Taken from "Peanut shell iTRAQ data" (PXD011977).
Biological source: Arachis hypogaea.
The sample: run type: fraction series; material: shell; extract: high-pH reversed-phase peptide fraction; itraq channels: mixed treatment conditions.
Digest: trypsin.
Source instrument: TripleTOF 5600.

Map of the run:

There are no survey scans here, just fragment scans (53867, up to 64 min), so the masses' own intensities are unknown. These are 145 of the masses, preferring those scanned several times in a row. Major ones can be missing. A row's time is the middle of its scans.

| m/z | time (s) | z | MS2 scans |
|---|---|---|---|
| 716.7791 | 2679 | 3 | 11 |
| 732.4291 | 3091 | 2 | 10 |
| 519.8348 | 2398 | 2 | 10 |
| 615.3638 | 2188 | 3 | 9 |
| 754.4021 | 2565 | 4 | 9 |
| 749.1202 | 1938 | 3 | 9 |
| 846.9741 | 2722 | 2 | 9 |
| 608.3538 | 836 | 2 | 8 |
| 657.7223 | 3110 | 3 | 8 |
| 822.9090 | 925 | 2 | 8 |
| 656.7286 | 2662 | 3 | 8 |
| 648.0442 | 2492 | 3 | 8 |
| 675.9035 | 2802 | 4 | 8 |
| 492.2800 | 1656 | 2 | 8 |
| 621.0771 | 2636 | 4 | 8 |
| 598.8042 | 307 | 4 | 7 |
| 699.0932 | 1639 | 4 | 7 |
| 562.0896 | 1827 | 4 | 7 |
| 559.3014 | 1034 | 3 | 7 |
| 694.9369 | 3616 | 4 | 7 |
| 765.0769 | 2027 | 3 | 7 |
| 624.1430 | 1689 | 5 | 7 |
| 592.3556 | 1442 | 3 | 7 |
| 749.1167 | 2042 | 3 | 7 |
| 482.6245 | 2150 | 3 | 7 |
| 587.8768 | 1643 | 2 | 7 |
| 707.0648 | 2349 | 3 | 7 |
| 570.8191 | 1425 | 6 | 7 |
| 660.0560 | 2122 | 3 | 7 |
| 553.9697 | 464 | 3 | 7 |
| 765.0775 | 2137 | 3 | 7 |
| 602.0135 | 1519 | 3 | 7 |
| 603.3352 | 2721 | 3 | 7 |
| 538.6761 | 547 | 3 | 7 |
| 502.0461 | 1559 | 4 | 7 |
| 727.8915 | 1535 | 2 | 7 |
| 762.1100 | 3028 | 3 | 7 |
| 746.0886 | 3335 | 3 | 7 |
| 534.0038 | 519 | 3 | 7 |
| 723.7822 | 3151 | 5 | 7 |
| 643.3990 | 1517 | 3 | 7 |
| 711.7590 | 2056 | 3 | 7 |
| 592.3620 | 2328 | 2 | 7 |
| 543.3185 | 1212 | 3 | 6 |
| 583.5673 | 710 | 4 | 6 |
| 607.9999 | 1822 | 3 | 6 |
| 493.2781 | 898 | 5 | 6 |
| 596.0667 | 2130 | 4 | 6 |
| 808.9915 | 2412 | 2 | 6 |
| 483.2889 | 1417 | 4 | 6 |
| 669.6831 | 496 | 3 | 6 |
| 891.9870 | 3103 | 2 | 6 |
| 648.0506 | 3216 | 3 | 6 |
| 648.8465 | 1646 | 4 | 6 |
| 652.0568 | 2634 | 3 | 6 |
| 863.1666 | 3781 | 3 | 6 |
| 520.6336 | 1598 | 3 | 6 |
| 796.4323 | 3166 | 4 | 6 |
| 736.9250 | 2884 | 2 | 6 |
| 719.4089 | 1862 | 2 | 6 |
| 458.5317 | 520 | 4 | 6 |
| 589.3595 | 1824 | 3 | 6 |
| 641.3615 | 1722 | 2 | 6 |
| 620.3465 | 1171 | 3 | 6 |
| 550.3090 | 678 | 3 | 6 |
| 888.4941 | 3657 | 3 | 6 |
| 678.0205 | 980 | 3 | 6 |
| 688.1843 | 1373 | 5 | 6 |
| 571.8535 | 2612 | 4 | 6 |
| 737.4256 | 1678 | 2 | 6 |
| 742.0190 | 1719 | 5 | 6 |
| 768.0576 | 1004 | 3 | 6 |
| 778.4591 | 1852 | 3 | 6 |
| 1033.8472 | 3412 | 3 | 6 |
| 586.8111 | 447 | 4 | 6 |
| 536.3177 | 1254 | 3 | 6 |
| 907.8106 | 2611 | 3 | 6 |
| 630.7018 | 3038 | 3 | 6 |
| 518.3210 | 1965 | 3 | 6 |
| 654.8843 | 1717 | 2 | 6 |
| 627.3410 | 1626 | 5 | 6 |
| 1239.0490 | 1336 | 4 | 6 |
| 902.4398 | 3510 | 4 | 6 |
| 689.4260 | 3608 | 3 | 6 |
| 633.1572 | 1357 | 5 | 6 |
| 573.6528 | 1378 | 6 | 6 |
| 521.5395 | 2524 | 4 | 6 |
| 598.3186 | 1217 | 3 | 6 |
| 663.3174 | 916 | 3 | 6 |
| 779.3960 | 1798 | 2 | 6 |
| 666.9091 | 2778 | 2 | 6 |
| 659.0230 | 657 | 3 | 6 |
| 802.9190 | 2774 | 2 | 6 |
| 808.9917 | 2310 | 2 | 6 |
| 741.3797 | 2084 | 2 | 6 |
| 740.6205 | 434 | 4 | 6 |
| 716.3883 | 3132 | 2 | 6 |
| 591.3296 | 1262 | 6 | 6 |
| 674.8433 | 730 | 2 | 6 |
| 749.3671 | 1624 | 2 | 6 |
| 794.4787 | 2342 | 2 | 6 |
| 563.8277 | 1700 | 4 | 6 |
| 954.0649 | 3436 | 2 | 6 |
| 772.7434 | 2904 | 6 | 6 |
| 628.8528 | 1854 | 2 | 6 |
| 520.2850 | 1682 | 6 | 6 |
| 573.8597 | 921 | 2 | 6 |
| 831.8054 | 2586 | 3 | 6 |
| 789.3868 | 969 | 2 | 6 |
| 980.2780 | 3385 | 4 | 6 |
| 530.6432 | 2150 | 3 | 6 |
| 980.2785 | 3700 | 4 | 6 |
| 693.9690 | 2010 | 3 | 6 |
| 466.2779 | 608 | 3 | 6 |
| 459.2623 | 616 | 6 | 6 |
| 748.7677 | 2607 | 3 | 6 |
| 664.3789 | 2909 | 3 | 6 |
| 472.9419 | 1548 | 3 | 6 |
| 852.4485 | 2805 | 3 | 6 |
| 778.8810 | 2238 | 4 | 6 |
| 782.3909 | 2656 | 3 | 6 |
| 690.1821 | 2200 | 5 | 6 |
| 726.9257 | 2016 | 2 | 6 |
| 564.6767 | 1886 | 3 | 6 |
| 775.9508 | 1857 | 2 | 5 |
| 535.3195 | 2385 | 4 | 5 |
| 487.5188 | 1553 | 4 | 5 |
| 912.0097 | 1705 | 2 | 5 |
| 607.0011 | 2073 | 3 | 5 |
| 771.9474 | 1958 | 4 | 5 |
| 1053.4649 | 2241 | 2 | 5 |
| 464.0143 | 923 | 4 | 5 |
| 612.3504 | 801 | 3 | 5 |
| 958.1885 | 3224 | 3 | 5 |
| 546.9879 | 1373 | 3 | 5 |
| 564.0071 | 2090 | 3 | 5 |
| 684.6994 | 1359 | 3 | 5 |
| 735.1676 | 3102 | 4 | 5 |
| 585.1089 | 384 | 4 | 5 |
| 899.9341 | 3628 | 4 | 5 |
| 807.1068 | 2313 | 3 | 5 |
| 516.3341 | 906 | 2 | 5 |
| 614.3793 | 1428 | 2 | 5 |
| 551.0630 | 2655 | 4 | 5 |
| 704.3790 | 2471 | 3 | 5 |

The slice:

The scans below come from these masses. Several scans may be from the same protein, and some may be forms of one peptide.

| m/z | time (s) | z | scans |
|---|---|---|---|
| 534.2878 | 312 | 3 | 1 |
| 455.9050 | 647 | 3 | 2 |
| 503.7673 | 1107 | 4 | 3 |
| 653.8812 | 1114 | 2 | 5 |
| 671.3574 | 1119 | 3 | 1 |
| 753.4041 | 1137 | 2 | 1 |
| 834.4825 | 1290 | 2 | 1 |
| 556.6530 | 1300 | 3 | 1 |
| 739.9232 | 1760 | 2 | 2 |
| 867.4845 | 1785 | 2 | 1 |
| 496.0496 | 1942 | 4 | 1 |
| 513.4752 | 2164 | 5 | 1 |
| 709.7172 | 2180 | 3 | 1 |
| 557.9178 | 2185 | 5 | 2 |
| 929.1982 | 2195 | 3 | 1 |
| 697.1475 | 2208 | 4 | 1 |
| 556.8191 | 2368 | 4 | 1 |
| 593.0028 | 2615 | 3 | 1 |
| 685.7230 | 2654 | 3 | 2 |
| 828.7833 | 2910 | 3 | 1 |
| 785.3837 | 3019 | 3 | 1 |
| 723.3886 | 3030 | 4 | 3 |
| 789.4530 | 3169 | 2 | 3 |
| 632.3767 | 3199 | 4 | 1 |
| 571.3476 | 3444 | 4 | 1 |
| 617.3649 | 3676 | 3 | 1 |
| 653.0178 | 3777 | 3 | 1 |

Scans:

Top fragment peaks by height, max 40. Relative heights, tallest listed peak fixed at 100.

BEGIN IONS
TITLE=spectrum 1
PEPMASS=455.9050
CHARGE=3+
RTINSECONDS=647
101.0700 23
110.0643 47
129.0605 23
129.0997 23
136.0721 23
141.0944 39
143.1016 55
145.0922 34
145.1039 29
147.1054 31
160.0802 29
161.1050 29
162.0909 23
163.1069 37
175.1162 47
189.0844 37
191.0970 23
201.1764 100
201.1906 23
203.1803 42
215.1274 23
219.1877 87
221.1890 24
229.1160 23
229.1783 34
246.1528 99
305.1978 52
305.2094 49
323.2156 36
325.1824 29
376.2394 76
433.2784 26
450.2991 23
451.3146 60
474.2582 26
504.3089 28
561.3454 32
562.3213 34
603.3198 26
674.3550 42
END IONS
Matched peaks: 175.1162 -> y1, 246.1528 -> y2, 474.2582 -> y4, 603.3198 -> y5, 674.3550 -> y6, 433.2784 -> b2, 101.0700 -> Imm-Q
Best hit: [+304.2054]-AGQMAELDAR, near certain
Source protein: Uncharacterized protein (Ahy_Scaffold9g108574, A0A444WN32)

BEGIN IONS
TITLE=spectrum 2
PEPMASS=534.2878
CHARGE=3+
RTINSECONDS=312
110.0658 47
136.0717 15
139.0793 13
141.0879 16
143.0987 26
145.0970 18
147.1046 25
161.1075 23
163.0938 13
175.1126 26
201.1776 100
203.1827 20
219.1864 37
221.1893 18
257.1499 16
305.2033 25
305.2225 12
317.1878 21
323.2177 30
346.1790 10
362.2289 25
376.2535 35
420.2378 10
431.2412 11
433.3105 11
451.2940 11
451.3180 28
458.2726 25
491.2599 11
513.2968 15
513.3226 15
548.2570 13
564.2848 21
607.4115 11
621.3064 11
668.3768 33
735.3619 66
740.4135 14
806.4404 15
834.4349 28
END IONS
Matched peaks: 451.3180 -> y1, 668.3768 -> y3, 362.2289 -> b1, 564.2848 -> b3, 621.3064 -> b4, 735.3619 -> b5, 834.4349 -> b6, 433.3105 -> y1-H2O
Best hit: [+304.2054]-GSN[+0.9840]GNVVGC[+57.0215]K[+304.2054], very likely
Source protein: Thaumatin-like protein (Ahy_A02g005535, A0A445E7E4)

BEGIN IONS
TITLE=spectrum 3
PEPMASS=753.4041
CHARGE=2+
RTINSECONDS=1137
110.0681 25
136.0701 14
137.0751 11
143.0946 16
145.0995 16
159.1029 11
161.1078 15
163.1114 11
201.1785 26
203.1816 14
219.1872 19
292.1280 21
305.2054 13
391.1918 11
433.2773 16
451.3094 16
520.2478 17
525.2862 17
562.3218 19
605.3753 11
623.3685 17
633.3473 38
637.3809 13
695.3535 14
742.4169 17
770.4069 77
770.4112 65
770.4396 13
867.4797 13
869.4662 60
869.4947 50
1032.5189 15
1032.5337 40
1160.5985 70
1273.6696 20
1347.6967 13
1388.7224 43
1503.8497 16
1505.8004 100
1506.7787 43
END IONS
Matched peaks: 433.2773 -> b1, 562.3218 -> b2, 633.3473 -> b3, 770.4112 -> b4, 869.4662 -> b5, 1032.5337 -> b6, 1160.5985 -> b7, 1273.6696 -> b8, 1388.7224 -> b9, 742.4169 -> a4
Best hit: [+304.2054]-QEAHVYQLDV, near certain
Source protein: Beta-galactosidase (Ahy_B03g068786, A0A445AAT1)

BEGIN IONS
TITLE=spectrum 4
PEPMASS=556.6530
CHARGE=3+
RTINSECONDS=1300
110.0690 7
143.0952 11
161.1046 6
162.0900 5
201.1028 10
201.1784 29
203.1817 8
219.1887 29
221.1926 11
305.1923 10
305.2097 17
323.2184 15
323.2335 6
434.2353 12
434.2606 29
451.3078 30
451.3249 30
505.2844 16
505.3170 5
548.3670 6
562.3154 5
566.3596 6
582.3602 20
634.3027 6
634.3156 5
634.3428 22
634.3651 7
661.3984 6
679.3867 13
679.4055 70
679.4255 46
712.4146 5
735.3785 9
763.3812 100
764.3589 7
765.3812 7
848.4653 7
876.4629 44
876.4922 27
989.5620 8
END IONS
Matched peaks: 451.3249 -> y1, 582.3602 -> y2, 679.4055 -> y3, 434.2606 -> b1, 505.2844 -> b2, 634.3428 -> b3, 763.3812 -> b4, 876.4629 -> b5, 989.5620 -> b6, 848.4653 -> a5
Best hit: [+304.2054]-EAEEIIPMK[+304.2054], near certain
Source protein: Protein HEAT INTOLERANT 4-like (Ahy_B03g063484, A0A444ZXA3)

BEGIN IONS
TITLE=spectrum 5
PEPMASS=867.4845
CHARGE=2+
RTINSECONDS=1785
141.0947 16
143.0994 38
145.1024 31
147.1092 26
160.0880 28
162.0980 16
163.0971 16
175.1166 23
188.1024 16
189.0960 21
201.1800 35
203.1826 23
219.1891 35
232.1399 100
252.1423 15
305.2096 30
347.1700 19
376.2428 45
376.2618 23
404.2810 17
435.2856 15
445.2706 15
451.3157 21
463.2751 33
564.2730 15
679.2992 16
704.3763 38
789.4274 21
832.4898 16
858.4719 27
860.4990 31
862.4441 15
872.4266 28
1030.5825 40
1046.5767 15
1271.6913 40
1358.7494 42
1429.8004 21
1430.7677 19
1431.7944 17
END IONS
Matched peaks: 175.1166 -> y1, 232.1399 -> y2, 347.1700 -> y3, 704.3763 -> y6, 1046.5767 -> y10, 1271.6913 -> y12, 376.2428 -> b1, 463.2751 -> b2, 789.4274 -> b5, 1030.5825 -> b8, 445.2706 -> b2-H2O, 435.2856 -> a2, 858.4719 -> prec-H2O++, 305.2096 -> cleaved tag
Best hit: [+304.2054]-ASPQTAGLPFLN[+0.9840]GR, near certain
Source protein: Uncharacterized protein (Ahy_Scaffold9g108574, A0A444WN32)

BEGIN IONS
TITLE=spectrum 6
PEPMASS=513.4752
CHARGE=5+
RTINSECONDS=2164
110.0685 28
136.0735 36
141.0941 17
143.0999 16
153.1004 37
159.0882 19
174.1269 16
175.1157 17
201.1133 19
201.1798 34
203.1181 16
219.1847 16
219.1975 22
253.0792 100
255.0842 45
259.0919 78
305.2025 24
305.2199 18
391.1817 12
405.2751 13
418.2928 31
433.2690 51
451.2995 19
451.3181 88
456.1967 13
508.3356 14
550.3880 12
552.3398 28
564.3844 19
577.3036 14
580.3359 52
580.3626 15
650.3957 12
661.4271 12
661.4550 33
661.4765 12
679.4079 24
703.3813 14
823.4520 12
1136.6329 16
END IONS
Matched peaks: no assignments
Best hit: no reliable match

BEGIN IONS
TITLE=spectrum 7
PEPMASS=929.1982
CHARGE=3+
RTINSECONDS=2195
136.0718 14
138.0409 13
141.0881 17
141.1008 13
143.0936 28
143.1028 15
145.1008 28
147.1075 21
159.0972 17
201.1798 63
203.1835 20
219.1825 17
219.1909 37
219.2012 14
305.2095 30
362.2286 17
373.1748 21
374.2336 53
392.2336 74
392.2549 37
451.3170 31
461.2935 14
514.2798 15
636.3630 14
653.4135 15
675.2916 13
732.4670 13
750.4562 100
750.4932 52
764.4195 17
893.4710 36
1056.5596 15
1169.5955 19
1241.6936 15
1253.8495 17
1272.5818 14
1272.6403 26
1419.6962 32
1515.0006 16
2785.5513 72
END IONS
Matched peaks: 451.3170 -> y1, 653.4135 -> y3, 750.4562 -> y4, 636.3630 -> b3, 764.4195 -> b4, 893.4710 -> b5, 1272.5818 -> b8, 1419.6962 -> b9, 732.4670 -> y4-H2O, 461.2935 -> a2, 2785.5513 -> prec, 305.2095 -> cleaved tag
Best hit: [+304.2054]-SPFQEYTDFLAK[+304.2054]PTTK[+304.2054], near certain
Source protein: Small ribosomal subunit protein uS5 (Ahy_A02g005645, A0A445E7V8)

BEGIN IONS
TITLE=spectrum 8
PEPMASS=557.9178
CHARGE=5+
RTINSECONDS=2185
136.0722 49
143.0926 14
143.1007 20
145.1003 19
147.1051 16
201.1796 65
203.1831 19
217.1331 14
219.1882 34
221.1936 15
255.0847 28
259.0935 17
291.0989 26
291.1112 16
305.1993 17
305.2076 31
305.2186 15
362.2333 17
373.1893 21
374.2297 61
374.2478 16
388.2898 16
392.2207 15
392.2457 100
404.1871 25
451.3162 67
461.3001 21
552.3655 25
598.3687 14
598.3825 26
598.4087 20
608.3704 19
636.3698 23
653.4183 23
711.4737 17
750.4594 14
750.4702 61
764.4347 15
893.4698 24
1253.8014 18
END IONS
The same neutral mass as scan 7, in a different charge state and at about the same time. The peaks in common include that scan's b3, b4, b5, y1, y3 and y4.
Matched peaks: 451.3162 -> y1, 552.3655 -> y2, 653.4183 -> y3, 750.4702 -> y4, 1253.8014 -> y6, 392.2457 -> b1, 636.3698 -> b3, 764.4347 -> b4, 893.4698 -> b5, 461.3001 -> a2, 608.3704 -> a3, 373.1893 -> PFQ internal
Best hit: [+304.2054]-SPFQEYTDFLAK[+304.2054]PTTK[+304.2054], near certain
Source protein: Small ribosomal subunit protein uS5 (Ahy_A02g005645, A0A445E7V8)

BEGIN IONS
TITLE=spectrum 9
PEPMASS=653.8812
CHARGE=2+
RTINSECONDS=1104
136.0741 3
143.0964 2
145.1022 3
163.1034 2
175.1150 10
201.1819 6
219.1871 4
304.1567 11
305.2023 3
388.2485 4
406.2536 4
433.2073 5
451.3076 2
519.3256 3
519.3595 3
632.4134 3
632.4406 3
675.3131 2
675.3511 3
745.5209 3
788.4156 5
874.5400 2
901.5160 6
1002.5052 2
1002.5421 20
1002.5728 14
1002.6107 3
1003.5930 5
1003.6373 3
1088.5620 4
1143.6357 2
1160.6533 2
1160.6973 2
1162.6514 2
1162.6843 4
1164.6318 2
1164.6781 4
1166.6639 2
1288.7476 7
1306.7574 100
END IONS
Matched peaks: 304.1567 -> y2, 433.2073 -> y3, 788.4156 -> y6, 901.5160 -> y7, 406.2536 -> b1, 632.4406 -> b3, 745.5209 -> b4, 874.5400 -> b5, 1003.5930 -> b6, 1306.7574 -> prec
Best hit: [+304.2054]-TLILEEER, near certain
Source protein: Small ribosomal subunit protein uS5 (Ahy_A02g005645, A0A445E7V8)

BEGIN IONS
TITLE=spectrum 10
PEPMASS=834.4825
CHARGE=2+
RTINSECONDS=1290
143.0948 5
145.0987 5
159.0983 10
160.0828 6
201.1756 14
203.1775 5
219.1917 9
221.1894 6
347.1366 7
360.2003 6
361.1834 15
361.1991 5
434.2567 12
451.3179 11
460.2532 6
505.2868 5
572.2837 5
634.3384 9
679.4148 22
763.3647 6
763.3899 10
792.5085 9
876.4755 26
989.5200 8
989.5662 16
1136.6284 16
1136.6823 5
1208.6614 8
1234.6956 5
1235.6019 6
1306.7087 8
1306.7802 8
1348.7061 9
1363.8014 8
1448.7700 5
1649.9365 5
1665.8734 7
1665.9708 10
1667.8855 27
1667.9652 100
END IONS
The same neutral mass as scan 4, in a different charge state and at about the same time. Shared peaks include that scan's b1, b2, b3, b4, b5, y1 and y3.
Matched peaks: 451.3179 -> y1, 679.4148 -> y3, 792.5085 -> y4, 1234.6956 -> y8, 434.2567 -> b1, 505.2868 -> b2, 634.3384 -> b3, 763.3899 -> b4, 876.4755 -> b5, 1667.9652 -> prec
Best hit: [+304.2054]-EAEEIIPMK[+304.2054], near certain
Source protein: Protein HEAT INTOLERANT 4-like (Ahy_B03g063484, A0A444ZXA3)

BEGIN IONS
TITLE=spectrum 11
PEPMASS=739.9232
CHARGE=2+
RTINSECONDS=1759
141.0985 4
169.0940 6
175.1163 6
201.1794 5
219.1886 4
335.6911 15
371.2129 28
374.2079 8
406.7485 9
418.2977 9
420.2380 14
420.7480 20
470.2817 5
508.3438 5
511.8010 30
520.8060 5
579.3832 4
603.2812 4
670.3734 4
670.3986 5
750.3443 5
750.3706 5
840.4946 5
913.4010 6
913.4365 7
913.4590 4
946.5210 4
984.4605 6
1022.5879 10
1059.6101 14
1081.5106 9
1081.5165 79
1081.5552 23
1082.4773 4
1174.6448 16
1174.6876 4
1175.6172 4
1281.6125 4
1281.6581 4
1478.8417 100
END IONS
Matched peaks: 175.1163 -> y1, 946.5210 -> y8, 1059.6101 -> y9, 420.2380 -> b1
Best hit: [+304.2054]-DLSLLQAQMR, very likely
Source protein: N-alpha-acetyltransferase (Ahy_B09g094773, A0A444XCT0)

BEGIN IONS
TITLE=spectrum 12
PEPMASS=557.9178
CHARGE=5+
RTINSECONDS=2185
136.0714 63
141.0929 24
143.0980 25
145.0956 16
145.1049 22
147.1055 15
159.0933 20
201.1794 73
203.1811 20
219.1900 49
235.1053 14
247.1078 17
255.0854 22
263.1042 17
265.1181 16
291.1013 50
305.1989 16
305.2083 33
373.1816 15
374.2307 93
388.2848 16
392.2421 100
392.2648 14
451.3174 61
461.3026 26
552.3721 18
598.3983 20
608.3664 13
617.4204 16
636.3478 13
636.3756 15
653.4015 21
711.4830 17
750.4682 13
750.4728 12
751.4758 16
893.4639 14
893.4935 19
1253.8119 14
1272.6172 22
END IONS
Same precursor as scan 8 and at about the same time. The peaks in common include scan 8's b1, b3, b5, y1, y2, y4 and y6.
Matched peaks: 451.3174 -> y1, 552.3721 -> y2, 653.4015 -> y3, 750.4682 -> y4, 1253.8119 -> y6, 392.2421 -> b1, 636.3756 -> b3, 893.4639 -> b5, 1272.6172 -> b8, 461.3026 -> a2, 608.3664 -> a3
Best hit: [+304.2054]-SPFQEYTDFLAK[+304.2054]PTTK[+304.2054], near certain
Source protein: Small ribosomal subunit protein uS5 (Ahy_A02g005645, A0A445E7V8)

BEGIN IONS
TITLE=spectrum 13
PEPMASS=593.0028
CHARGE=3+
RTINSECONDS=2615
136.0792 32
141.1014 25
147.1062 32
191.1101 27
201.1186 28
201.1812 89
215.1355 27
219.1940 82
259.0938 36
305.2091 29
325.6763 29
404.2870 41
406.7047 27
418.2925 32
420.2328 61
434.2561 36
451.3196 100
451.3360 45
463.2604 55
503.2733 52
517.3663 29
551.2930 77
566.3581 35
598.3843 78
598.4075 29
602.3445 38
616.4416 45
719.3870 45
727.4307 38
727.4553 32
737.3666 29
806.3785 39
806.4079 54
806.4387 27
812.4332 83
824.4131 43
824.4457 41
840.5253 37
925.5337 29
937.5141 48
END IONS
Matched peaks: 451.3196 -> y1, 598.3843 -> y2, 727.4307 -> y3, 840.5253 -> y4, 420.2328 -> b1, 737.3666 -> b4, 824.4131 -> b5, 937.5141 -> b6, 806.4079 -> b5-H2O
Best hit: [+304.2054]-DMVSSLLEFK[+304.2054], near certain
Source protein: Cullin-4 (Ahy_A10g051327, A0A445BCE6)

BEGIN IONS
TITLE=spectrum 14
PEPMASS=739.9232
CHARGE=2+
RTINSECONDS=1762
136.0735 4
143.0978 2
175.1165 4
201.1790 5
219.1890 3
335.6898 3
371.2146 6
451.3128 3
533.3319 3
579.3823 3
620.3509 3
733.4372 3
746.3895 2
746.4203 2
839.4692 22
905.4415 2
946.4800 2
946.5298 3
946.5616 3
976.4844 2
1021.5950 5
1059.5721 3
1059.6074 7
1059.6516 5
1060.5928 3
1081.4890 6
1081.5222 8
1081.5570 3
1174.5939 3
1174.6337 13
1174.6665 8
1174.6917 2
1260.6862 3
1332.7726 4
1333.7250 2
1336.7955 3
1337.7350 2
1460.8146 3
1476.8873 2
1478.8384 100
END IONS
The same precursor as scan 11 and at about the same time. The peaks in common include that scan's y1, y8 and y9.
Matched peaks: 175.1165 -> y1, 746.3895 -> y6, 946.5298 -> y8, 1059.6074 -> y9, 533.3319 -> b2, 620.3509 -> b3, 733.4372 -> b4
Best hit: [+304.2054]-DLSLLQAQMR, very likely
Source protein: N-alpha-acetyltransferase (Ahy_B09g094773, A0A444XCT0)

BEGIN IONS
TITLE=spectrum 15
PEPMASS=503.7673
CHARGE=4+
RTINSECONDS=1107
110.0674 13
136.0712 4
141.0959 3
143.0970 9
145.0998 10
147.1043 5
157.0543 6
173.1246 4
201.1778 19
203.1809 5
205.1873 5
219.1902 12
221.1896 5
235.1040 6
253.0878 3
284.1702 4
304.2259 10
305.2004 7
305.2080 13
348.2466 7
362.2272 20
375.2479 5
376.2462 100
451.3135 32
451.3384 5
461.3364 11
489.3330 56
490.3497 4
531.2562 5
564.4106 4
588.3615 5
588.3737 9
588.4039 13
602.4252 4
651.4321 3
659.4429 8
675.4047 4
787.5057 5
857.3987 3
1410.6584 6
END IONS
Matched peaks: 451.3135 -> y1, 588.3737 -> y2, 531.2562 -> y6++, 1410.6584 -> y9, 376.2462 -> b1, 489.3330 -> b2, 602.4252 -> b3, 348.2466 -> a1, 461.3364 -> a2
Best hit: [+304.2054]-AIISDFNEDDHK[+304.2054], near certain
Source protein: CS domain-containing protein (Ahy_A08g038016, A0A445BSD7)

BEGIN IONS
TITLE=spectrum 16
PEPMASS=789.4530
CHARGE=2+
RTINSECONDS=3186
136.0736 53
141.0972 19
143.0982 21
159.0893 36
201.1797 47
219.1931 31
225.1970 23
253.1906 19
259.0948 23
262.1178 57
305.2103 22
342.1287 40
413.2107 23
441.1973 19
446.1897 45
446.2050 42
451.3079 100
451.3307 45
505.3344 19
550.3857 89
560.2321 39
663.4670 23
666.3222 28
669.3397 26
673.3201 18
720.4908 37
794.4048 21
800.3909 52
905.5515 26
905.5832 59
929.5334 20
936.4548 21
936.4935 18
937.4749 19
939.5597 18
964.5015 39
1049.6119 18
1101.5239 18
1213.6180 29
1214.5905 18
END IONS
Matched peaks: no assignments
Best hit: none found

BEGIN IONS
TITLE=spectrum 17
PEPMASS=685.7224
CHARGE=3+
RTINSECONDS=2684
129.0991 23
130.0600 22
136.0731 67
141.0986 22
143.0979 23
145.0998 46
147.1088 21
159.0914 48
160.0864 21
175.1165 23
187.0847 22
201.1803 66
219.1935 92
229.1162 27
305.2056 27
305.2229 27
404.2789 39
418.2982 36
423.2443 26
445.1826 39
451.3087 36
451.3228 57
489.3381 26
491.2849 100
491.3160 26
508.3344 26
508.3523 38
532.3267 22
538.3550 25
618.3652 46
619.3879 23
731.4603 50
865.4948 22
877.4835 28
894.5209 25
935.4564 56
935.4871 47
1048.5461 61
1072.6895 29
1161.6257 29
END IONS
Matched peaks: 451.3228 -> y1, 538.3550 -> y2, 894.5209 -> y5, 491.2849 -> b1, 935.4564 -> b5, 1048.5461 -> b6, 1161.6257 -> b7, 877.4835 -> y5-NH3, 159.0914 -> Imm-W
Best hit: [+304.2054]-WPSMEIILNESK[+304.2054], near certain
Source protein: Uncharacterized protein (Ahy_A04g020111, A0A445DH35)

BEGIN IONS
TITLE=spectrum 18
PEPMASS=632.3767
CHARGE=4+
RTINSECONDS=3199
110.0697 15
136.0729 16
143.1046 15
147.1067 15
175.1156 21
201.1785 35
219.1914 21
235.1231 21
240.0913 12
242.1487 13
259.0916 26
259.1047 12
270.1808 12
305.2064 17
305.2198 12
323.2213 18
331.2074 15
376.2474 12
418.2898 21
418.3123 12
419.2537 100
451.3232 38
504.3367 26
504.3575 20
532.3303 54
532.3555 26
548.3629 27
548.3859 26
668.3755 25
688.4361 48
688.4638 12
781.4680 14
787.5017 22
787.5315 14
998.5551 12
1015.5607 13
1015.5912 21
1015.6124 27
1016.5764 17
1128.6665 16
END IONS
Matched peaks: 175.1156 -> y1, 331.2074 -> y3, 668.3755 -> y6, 781.4680 -> y7, 1015.5912 -> y9, 1128.6665 -> y10, 419.2537 -> b1, 532.3303 -> b2, 688.4361 -> b4, 787.5017 -> b5, 998.5551 -> y9-NH3, 504.3367 -> a2, 242.1487 -> LQ internal, 270.1808 -> IVG internal, 110.0697 -> Imm-H
Best hit: [+304.2054]-NIVGVILQQELPHLSHLGVR, near certain
Source protein: CBM20 domain-containing protein (Ahy_B09g099418, A0A444XTP1)

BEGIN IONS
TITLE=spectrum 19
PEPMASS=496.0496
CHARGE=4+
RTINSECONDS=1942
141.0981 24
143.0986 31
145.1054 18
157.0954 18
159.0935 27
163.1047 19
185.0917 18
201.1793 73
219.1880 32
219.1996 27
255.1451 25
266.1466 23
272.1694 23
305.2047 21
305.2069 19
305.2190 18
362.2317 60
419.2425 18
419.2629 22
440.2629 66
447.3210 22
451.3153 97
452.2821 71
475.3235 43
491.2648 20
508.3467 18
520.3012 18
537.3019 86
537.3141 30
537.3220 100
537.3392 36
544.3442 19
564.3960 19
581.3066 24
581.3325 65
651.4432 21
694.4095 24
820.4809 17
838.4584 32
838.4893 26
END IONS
Matched peaks: 451.3153 -> y1, 564.3960 -> y2, 651.4432 -> y3, 362.2317 -> b1, 475.3235 -> b2, 544.3442 -> b3-H2O, 447.3210 -> a2
Best hit: [+304.2054]-GLSTDTLAGLPSIK[+304.2054], very likely
Source protein: E3 ubiquitin ligase BIG BROTHER-related (DS421_19g670270, A0A6B9VE88)

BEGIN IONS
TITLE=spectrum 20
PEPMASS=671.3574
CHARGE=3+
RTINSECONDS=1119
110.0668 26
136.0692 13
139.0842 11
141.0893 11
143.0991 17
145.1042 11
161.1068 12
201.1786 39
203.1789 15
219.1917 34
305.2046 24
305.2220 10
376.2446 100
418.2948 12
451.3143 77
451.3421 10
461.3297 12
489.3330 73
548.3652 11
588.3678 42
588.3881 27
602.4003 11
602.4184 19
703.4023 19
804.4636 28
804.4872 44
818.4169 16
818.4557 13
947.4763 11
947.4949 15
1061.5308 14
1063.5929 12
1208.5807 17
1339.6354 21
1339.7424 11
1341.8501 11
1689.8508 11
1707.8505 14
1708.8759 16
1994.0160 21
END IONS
The same neutral mass as scan 15, at another charge and at about the same time. The peaks in common include that scan's b1, b2, b3, y1 and y2.
Matched peaks: 451.3143 -> y1, 588.3678 -> y2, 703.4023 -> y3, 818.4169 -> y4, 947.4763 -> y5, 1061.5308 -> y6, 1208.5807 -> y7, 376.2446 -> b1, 489.3330 -> b2, 602.4184 -> b3, 804.4872 -> b5, 461.3297 -> a2
Best hit: [+304.2054]-AIISDFNEDDHK[+304.2054], near certain
Source protein: CS domain-containing protein (Ahy_A08g038016, A0A445BSD7)

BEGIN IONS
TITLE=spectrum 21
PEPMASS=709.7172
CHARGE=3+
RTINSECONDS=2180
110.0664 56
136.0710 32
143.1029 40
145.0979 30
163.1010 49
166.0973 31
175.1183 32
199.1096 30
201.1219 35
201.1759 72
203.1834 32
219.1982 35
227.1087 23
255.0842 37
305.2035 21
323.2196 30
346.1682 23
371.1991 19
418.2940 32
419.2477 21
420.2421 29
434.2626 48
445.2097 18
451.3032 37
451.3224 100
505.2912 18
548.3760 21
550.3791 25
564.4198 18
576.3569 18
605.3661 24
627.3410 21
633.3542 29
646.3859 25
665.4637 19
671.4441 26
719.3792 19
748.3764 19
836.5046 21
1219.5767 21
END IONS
Matched peaks: 175.1183 -> y1, 646.3859 -> y6, 418.2940 -> b1, 576.3569 -> b3, 671.4441 -> b4-H2O, 548.3760 -> a3
Best hit: [+304.2054]-LASIM[+15.9949]LASGSDDGTISIR, toss-up
Source protein: Histone-binding protein RBBP4-like N-terminal domain-containing protein (Ahy_B02g057506, A0A445ACE3), if the peptide is right

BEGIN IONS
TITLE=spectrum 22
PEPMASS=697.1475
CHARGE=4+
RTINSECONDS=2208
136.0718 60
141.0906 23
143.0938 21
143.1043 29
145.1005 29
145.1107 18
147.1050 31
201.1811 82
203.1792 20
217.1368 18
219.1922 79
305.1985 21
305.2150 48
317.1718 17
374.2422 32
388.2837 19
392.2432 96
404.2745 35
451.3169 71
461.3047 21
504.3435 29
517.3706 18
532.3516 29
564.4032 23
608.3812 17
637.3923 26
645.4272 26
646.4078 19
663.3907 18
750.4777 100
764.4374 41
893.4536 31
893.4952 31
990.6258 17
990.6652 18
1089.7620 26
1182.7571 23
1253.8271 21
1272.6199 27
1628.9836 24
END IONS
The same neutral mass as scan 8, at another charge and at about the same time. The peaks in common include scan 8's b1, b4, b5, y1, y4 and y6.
Matched peaks: 451.3169 -> y1, 750.4777 -> y4, 1182.7571 -> y5, 1253.8271 -> y6, 1628.9836 -> y9, 392.2432 -> b1, 764.4374 -> b4, 893.4536 -> b5, 1272.6199 -> b8, 461.3047 -> a2, 608.3812 -> a3, 305.2150 -> cleaved tag
Best hit: [+304.2054]-SPFQEYTDFLAK[+304.2054]PTTK[+304.2054], near certain
Source protein: Small ribosomal subunit protein uS5 (Ahy_A02g005645, A0A445E7V8)

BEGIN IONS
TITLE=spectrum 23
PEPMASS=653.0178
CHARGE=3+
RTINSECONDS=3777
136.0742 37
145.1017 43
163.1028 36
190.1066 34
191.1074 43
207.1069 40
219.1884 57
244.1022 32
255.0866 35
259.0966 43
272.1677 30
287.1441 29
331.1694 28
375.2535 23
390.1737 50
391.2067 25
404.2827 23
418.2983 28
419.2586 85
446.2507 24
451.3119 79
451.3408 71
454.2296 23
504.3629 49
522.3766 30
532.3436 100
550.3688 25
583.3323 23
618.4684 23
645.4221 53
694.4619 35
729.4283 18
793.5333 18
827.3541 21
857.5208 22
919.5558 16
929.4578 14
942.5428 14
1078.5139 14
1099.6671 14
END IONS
Matched peaks: no assignments
Best hit: unknown

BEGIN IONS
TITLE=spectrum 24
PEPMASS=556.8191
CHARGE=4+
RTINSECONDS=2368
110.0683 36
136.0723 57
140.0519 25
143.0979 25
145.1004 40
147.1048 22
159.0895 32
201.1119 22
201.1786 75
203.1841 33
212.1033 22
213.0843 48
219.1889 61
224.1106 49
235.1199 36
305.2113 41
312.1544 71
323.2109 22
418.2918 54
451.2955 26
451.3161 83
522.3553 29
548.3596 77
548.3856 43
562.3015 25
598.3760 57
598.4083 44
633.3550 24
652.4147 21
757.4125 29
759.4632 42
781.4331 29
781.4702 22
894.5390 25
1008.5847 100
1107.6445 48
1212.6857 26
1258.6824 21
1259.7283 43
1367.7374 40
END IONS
Matched peaks: 451.3161 -> y1, 598.3760 -> y2, 418.2918 -> b1, 652.4147 -> b3, 894.5390 -> b5, 1008.5847 -> b6, 1107.6445 -> b7, 757.4125 -> b10++, 305.2113 -> cleaved tag
Best hit: [+304.2054]-LPHELNVYQDIFK[+304.2054], near certain
Source protein: Cullin-4 (Ahy_A10g051327, A0A445BCE6)

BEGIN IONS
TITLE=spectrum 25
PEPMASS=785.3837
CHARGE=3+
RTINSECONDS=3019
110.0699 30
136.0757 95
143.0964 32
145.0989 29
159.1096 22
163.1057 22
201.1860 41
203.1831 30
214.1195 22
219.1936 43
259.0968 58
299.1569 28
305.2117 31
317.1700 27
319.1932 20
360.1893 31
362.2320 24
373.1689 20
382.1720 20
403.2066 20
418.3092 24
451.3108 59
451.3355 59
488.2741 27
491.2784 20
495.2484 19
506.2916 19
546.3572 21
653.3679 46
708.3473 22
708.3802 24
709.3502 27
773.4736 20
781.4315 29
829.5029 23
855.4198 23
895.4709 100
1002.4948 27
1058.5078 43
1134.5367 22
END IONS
Matched peaks: 708.3473 -> y7, 855.4198 -> y8, 1002.4948 -> y9, 362.2320 -> b1, 506.2916 -> b3, 653.3679 -> b4, 781.4315 -> b5, 895.4709 -> b6, 1058.5078 -> b7, 488.2741 -> b3-H2O, 136.0757 -> Imm-Y
Best hit: [+304.2054]-GGSFQNYYMFFGGTNFGR, very likely
Source protein: Beta-galactosidase (Ahy_B03g068786, A0A445AAT1)

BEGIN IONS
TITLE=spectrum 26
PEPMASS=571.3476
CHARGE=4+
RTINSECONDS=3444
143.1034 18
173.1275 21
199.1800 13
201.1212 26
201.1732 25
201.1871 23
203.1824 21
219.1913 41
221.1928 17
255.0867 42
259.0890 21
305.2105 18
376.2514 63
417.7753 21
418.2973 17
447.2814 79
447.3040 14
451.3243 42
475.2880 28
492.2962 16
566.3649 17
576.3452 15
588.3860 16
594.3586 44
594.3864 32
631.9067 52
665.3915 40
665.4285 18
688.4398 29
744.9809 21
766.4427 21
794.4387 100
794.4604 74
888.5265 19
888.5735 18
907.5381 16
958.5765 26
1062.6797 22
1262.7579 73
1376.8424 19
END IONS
Matched peaks: 451.3243 -> y1, 417.7753 -> y4++, 475.2880 -> y5++, 588.3860 -> y7++, 1262.7579 -> y8, 688.4398 -> y9++, 744.9809 -> y10++, 376.2514 -> b1, 447.2814 -> b2, 594.3586 -> b3, 665.3915 -> b4, 794.4387 -> b5, 576.3452 -> b3-H2O, 907.5381 -> b14-H2O++, 566.3649 -> a3, 766.4427 -> a5
Best hit: [+304.2054]-AAFAEILSILDLNRK[+304.2054], near certain
Source protein: N-alpha-acetyltransferase (Ahy_B09g094773, A0A444XCT0)

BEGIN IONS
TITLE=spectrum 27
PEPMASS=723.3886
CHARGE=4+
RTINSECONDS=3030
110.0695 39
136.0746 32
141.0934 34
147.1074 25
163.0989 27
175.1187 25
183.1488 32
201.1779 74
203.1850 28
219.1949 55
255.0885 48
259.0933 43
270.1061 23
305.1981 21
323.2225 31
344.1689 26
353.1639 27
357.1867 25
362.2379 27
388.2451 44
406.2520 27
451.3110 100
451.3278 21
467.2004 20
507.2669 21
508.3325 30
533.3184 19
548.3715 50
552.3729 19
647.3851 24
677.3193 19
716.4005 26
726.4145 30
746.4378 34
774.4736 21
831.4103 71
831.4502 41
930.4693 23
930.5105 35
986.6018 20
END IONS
Matched peaks: 451.3110 -> y1, 508.3325 -> y2, 726.4145 -> y4, 406.2520 -> b1, 716.4005 -> b3, 831.4103 -> b4, 930.4693 -> b5, 270.1061 -> PDG internal, 136.0746 -> Imm-Y
Best hit: [+304.2054]-TYFDVPDGTNPIALDLQSMGK[+304.2054], very likely
Source protein: Beta-galactosidase (Ahy_B03g068786, A0A445AAT1)

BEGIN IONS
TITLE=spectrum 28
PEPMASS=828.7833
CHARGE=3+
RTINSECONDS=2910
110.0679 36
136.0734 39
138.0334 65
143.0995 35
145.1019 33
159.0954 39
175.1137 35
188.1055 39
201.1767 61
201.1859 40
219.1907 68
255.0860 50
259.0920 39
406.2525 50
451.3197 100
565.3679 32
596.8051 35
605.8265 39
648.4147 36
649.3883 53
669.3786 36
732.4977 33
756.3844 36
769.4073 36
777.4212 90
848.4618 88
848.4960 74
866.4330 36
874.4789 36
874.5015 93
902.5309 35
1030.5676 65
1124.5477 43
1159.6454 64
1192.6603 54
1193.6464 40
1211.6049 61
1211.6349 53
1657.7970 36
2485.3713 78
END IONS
Matched peaks: no assignments
Best hit: unassigned

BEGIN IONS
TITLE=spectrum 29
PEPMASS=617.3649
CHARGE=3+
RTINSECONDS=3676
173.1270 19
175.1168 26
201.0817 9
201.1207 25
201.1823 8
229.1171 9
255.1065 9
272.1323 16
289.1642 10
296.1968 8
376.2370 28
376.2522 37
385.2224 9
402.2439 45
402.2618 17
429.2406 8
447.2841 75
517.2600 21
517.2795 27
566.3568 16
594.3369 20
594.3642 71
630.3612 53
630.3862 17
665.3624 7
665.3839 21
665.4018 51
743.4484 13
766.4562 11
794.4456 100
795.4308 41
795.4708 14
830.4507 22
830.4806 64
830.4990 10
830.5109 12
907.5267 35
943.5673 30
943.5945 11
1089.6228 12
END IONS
Against scan 26, the neutral mass is about 432.29 Da lighter. The peaks in common include that scan's b1, b2, b3, b4 and b5. Moved by the same mass: scan 26's y8 to 830.4806 (y7 here).
Matched peaks: 175.1168 -> y1, 289.1642 -> y2, 402.2439 -> y3, 517.2795 -> y4, 630.3612 -> y5, 743.4484 -> y6, 830.4806 -> y7, 943.5673 -> y8, 376.2522 -> b1, 447.2841 -> b2, 594.3642 -> b3, 665.3839 -> b4, 794.4456 -> b5, 907.5267 -> b6, 272.1323 -> y2-NH3, 385.2224 -> y3-NH3, 1089.6228 -> b8-H2O, 566.3568 -> a3, 429.2406 -> SILD internal
Best hit: [+304.2054]-AAFAEILSILDLNR, near certain
Source protein: N-alpha-acetyltransferase (Ahy_B09g094773, A0A444XCT0)

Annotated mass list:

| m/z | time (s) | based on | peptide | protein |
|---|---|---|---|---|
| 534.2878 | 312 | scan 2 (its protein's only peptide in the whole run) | [+304.2054]-GSN[+0.9840]GNVVGC[+57.0215]K[+304.2054] | Thaumatin-like protein (A0A445E7E4) (rests on one peptide) |
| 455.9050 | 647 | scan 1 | [+304.2054]-AGQMAELDAR | Uncharacterized protein (A0A444WN32) |
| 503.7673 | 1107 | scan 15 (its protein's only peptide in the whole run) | [+304.2054]-AIISDFNEDDHK[+304.2054] | CS domain-containing protein (A0A445BSD7) (rests on one peptide) |
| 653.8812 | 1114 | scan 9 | [+304.2054]-TLILEEER | Small ribosomal subunit protein uS5 (A0A445E7V8) |
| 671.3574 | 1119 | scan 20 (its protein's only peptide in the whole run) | [+304.2054]-AIISDFNEDDHK[+304.2054] | CS domain-containing protein (A0A445BSD7) (rests on one peptide) |
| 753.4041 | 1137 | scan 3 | [+304.2054]-QEAHVYQLDV | Beta-galactosidase (A0A445AAT1) |
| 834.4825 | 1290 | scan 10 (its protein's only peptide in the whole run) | [+304.2054]-EAEEIIPMK[+304.2054] | Protein HEAT INTOLERANT 4-like (A0A444ZXA3) (rests on one peptide) |
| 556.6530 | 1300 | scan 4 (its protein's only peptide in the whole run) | [+304.2054]-EAEEIIPMK[+304.2054] | Protein HEAT INTOLERANT 4-like (A0A444ZXA3) (rests on one peptide) |
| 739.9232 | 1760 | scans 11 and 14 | [+304.2054]-DLSLLQAQMR | N-alpha-acetyltransferase (A0A444XCT0) |
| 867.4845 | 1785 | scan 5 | [+304.2054]-ASPQTAGLPFLN[+0.9840]GR | Uncharacterized protein (A0A444WN32) |
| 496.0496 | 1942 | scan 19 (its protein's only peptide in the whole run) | [+304.2054]-GLSTDTLAGLPSIK[+304.2054] | E3 ubiquitin ligase BIG BROTHER-related (A0A6B9VE88) (rests on one peptide) |
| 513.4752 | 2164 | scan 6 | unknown | - |
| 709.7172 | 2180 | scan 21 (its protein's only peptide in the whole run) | [+304.2054]-LASIM[+15.9949]LASGSDDGTISIR (uncertain) | Histone-binding protein RBBP4-like N-terminal domain-containing protein (A0A445ACE3), if the peptide is right (rests on one peptide) |
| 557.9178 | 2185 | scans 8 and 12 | [+304.2054]-SPFQEYTDFLAK[+304.2054]PTTK[+304.2054] | Small ribosomal subunit protein uS5 (A0A445E7V8) |
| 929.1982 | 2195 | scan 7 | [+304.2054]-SPFQEYTDFLAK[+304.2054]PTTK[+304.2054] | Small ribosomal subunit protein uS5 (A0A445E7V8) |
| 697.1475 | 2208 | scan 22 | [+304.2054]-SPFQEYTDFLAK[+304.2054]PTTK[+304.2054] | Small ribosomal subunit protein uS5 (A0A445E7V8) |
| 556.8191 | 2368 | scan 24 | [+304.2054]-LPHELNVYQDIFK[+304.2054] | Cullin-4 (A0A445BCE6) |
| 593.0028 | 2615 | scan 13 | [+304.2054]-DMVSSLLEFK[+304.2054] | Cullin-4 (A0A445BCE6) |
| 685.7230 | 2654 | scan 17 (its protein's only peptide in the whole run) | [+304.2054]-WPSMEIILNESK[+304.2054] | Uncharacterized protein (A0A445DH35) (rests on one peptide) |
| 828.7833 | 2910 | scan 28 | unknown | - |
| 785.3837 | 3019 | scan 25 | [+304.2054]-GGSFQNYYMFFGGTNFGR | Beta-galactosidase (A0A445AAT1) |
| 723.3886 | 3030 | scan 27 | [+304.2054]-TYFDVPDGTNPIALDLQSMGK[+304.2054] | Beta-galactosidase (A0A445AAT1) |
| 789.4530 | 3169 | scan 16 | unknown | - |
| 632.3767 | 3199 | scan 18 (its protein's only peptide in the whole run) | [+304.2054]-NIVGVILQQELPHLSHLGVR | CBM20 domain-containing protein (A0A444XTP1) (rests on one peptide) |
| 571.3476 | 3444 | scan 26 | [+304.2054]-AAFAEILSILDLNRK[+304.2054] | N-alpha-acetyltransferase (A0A444XCT0) |
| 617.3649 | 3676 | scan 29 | [+304.2054]-AAFAEILSILDLNR | N-alpha-acetyltransferase (A0A444XCT0) |
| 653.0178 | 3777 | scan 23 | unknown | - |

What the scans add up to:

- Scans 1 and 5: 2 peptides of Uncharacterized protein (Ahy_Scaffold9g108574, A0A444WN32). These scans cover residues 721-730 and 1229-1242 of its 1530 residues.
- Scans 3, 25 and 27: 3 peptides of Beta-galactosidase (Ahy_B03g068786, A0A445AAT1). These scans cover residues 392-409, 469-478 and 761-781 of its 993 residues.
- Scans 7, 8, 9, 12 and 22: 2 peptides of Small ribosomal subunit protein uS5 (Ahy_A02g005645, A0A445E7V8). These scans cover residues 248-271 of its 274 residues.
- Scans 11, 14, 26 and 29: 3 peptides of N-alpha-acetyltransferase (Ahy_B09g094773, A0A444XCT0). These scans cover residues 116-125 and 770-784 of its 901 residues.
- Scans 13 and 24: 2 peptides of Cullin-4 (Ahy_A10g051327, A0A445BCE6). These scans cover residues 412-421 and 604-616 of its 820 residues.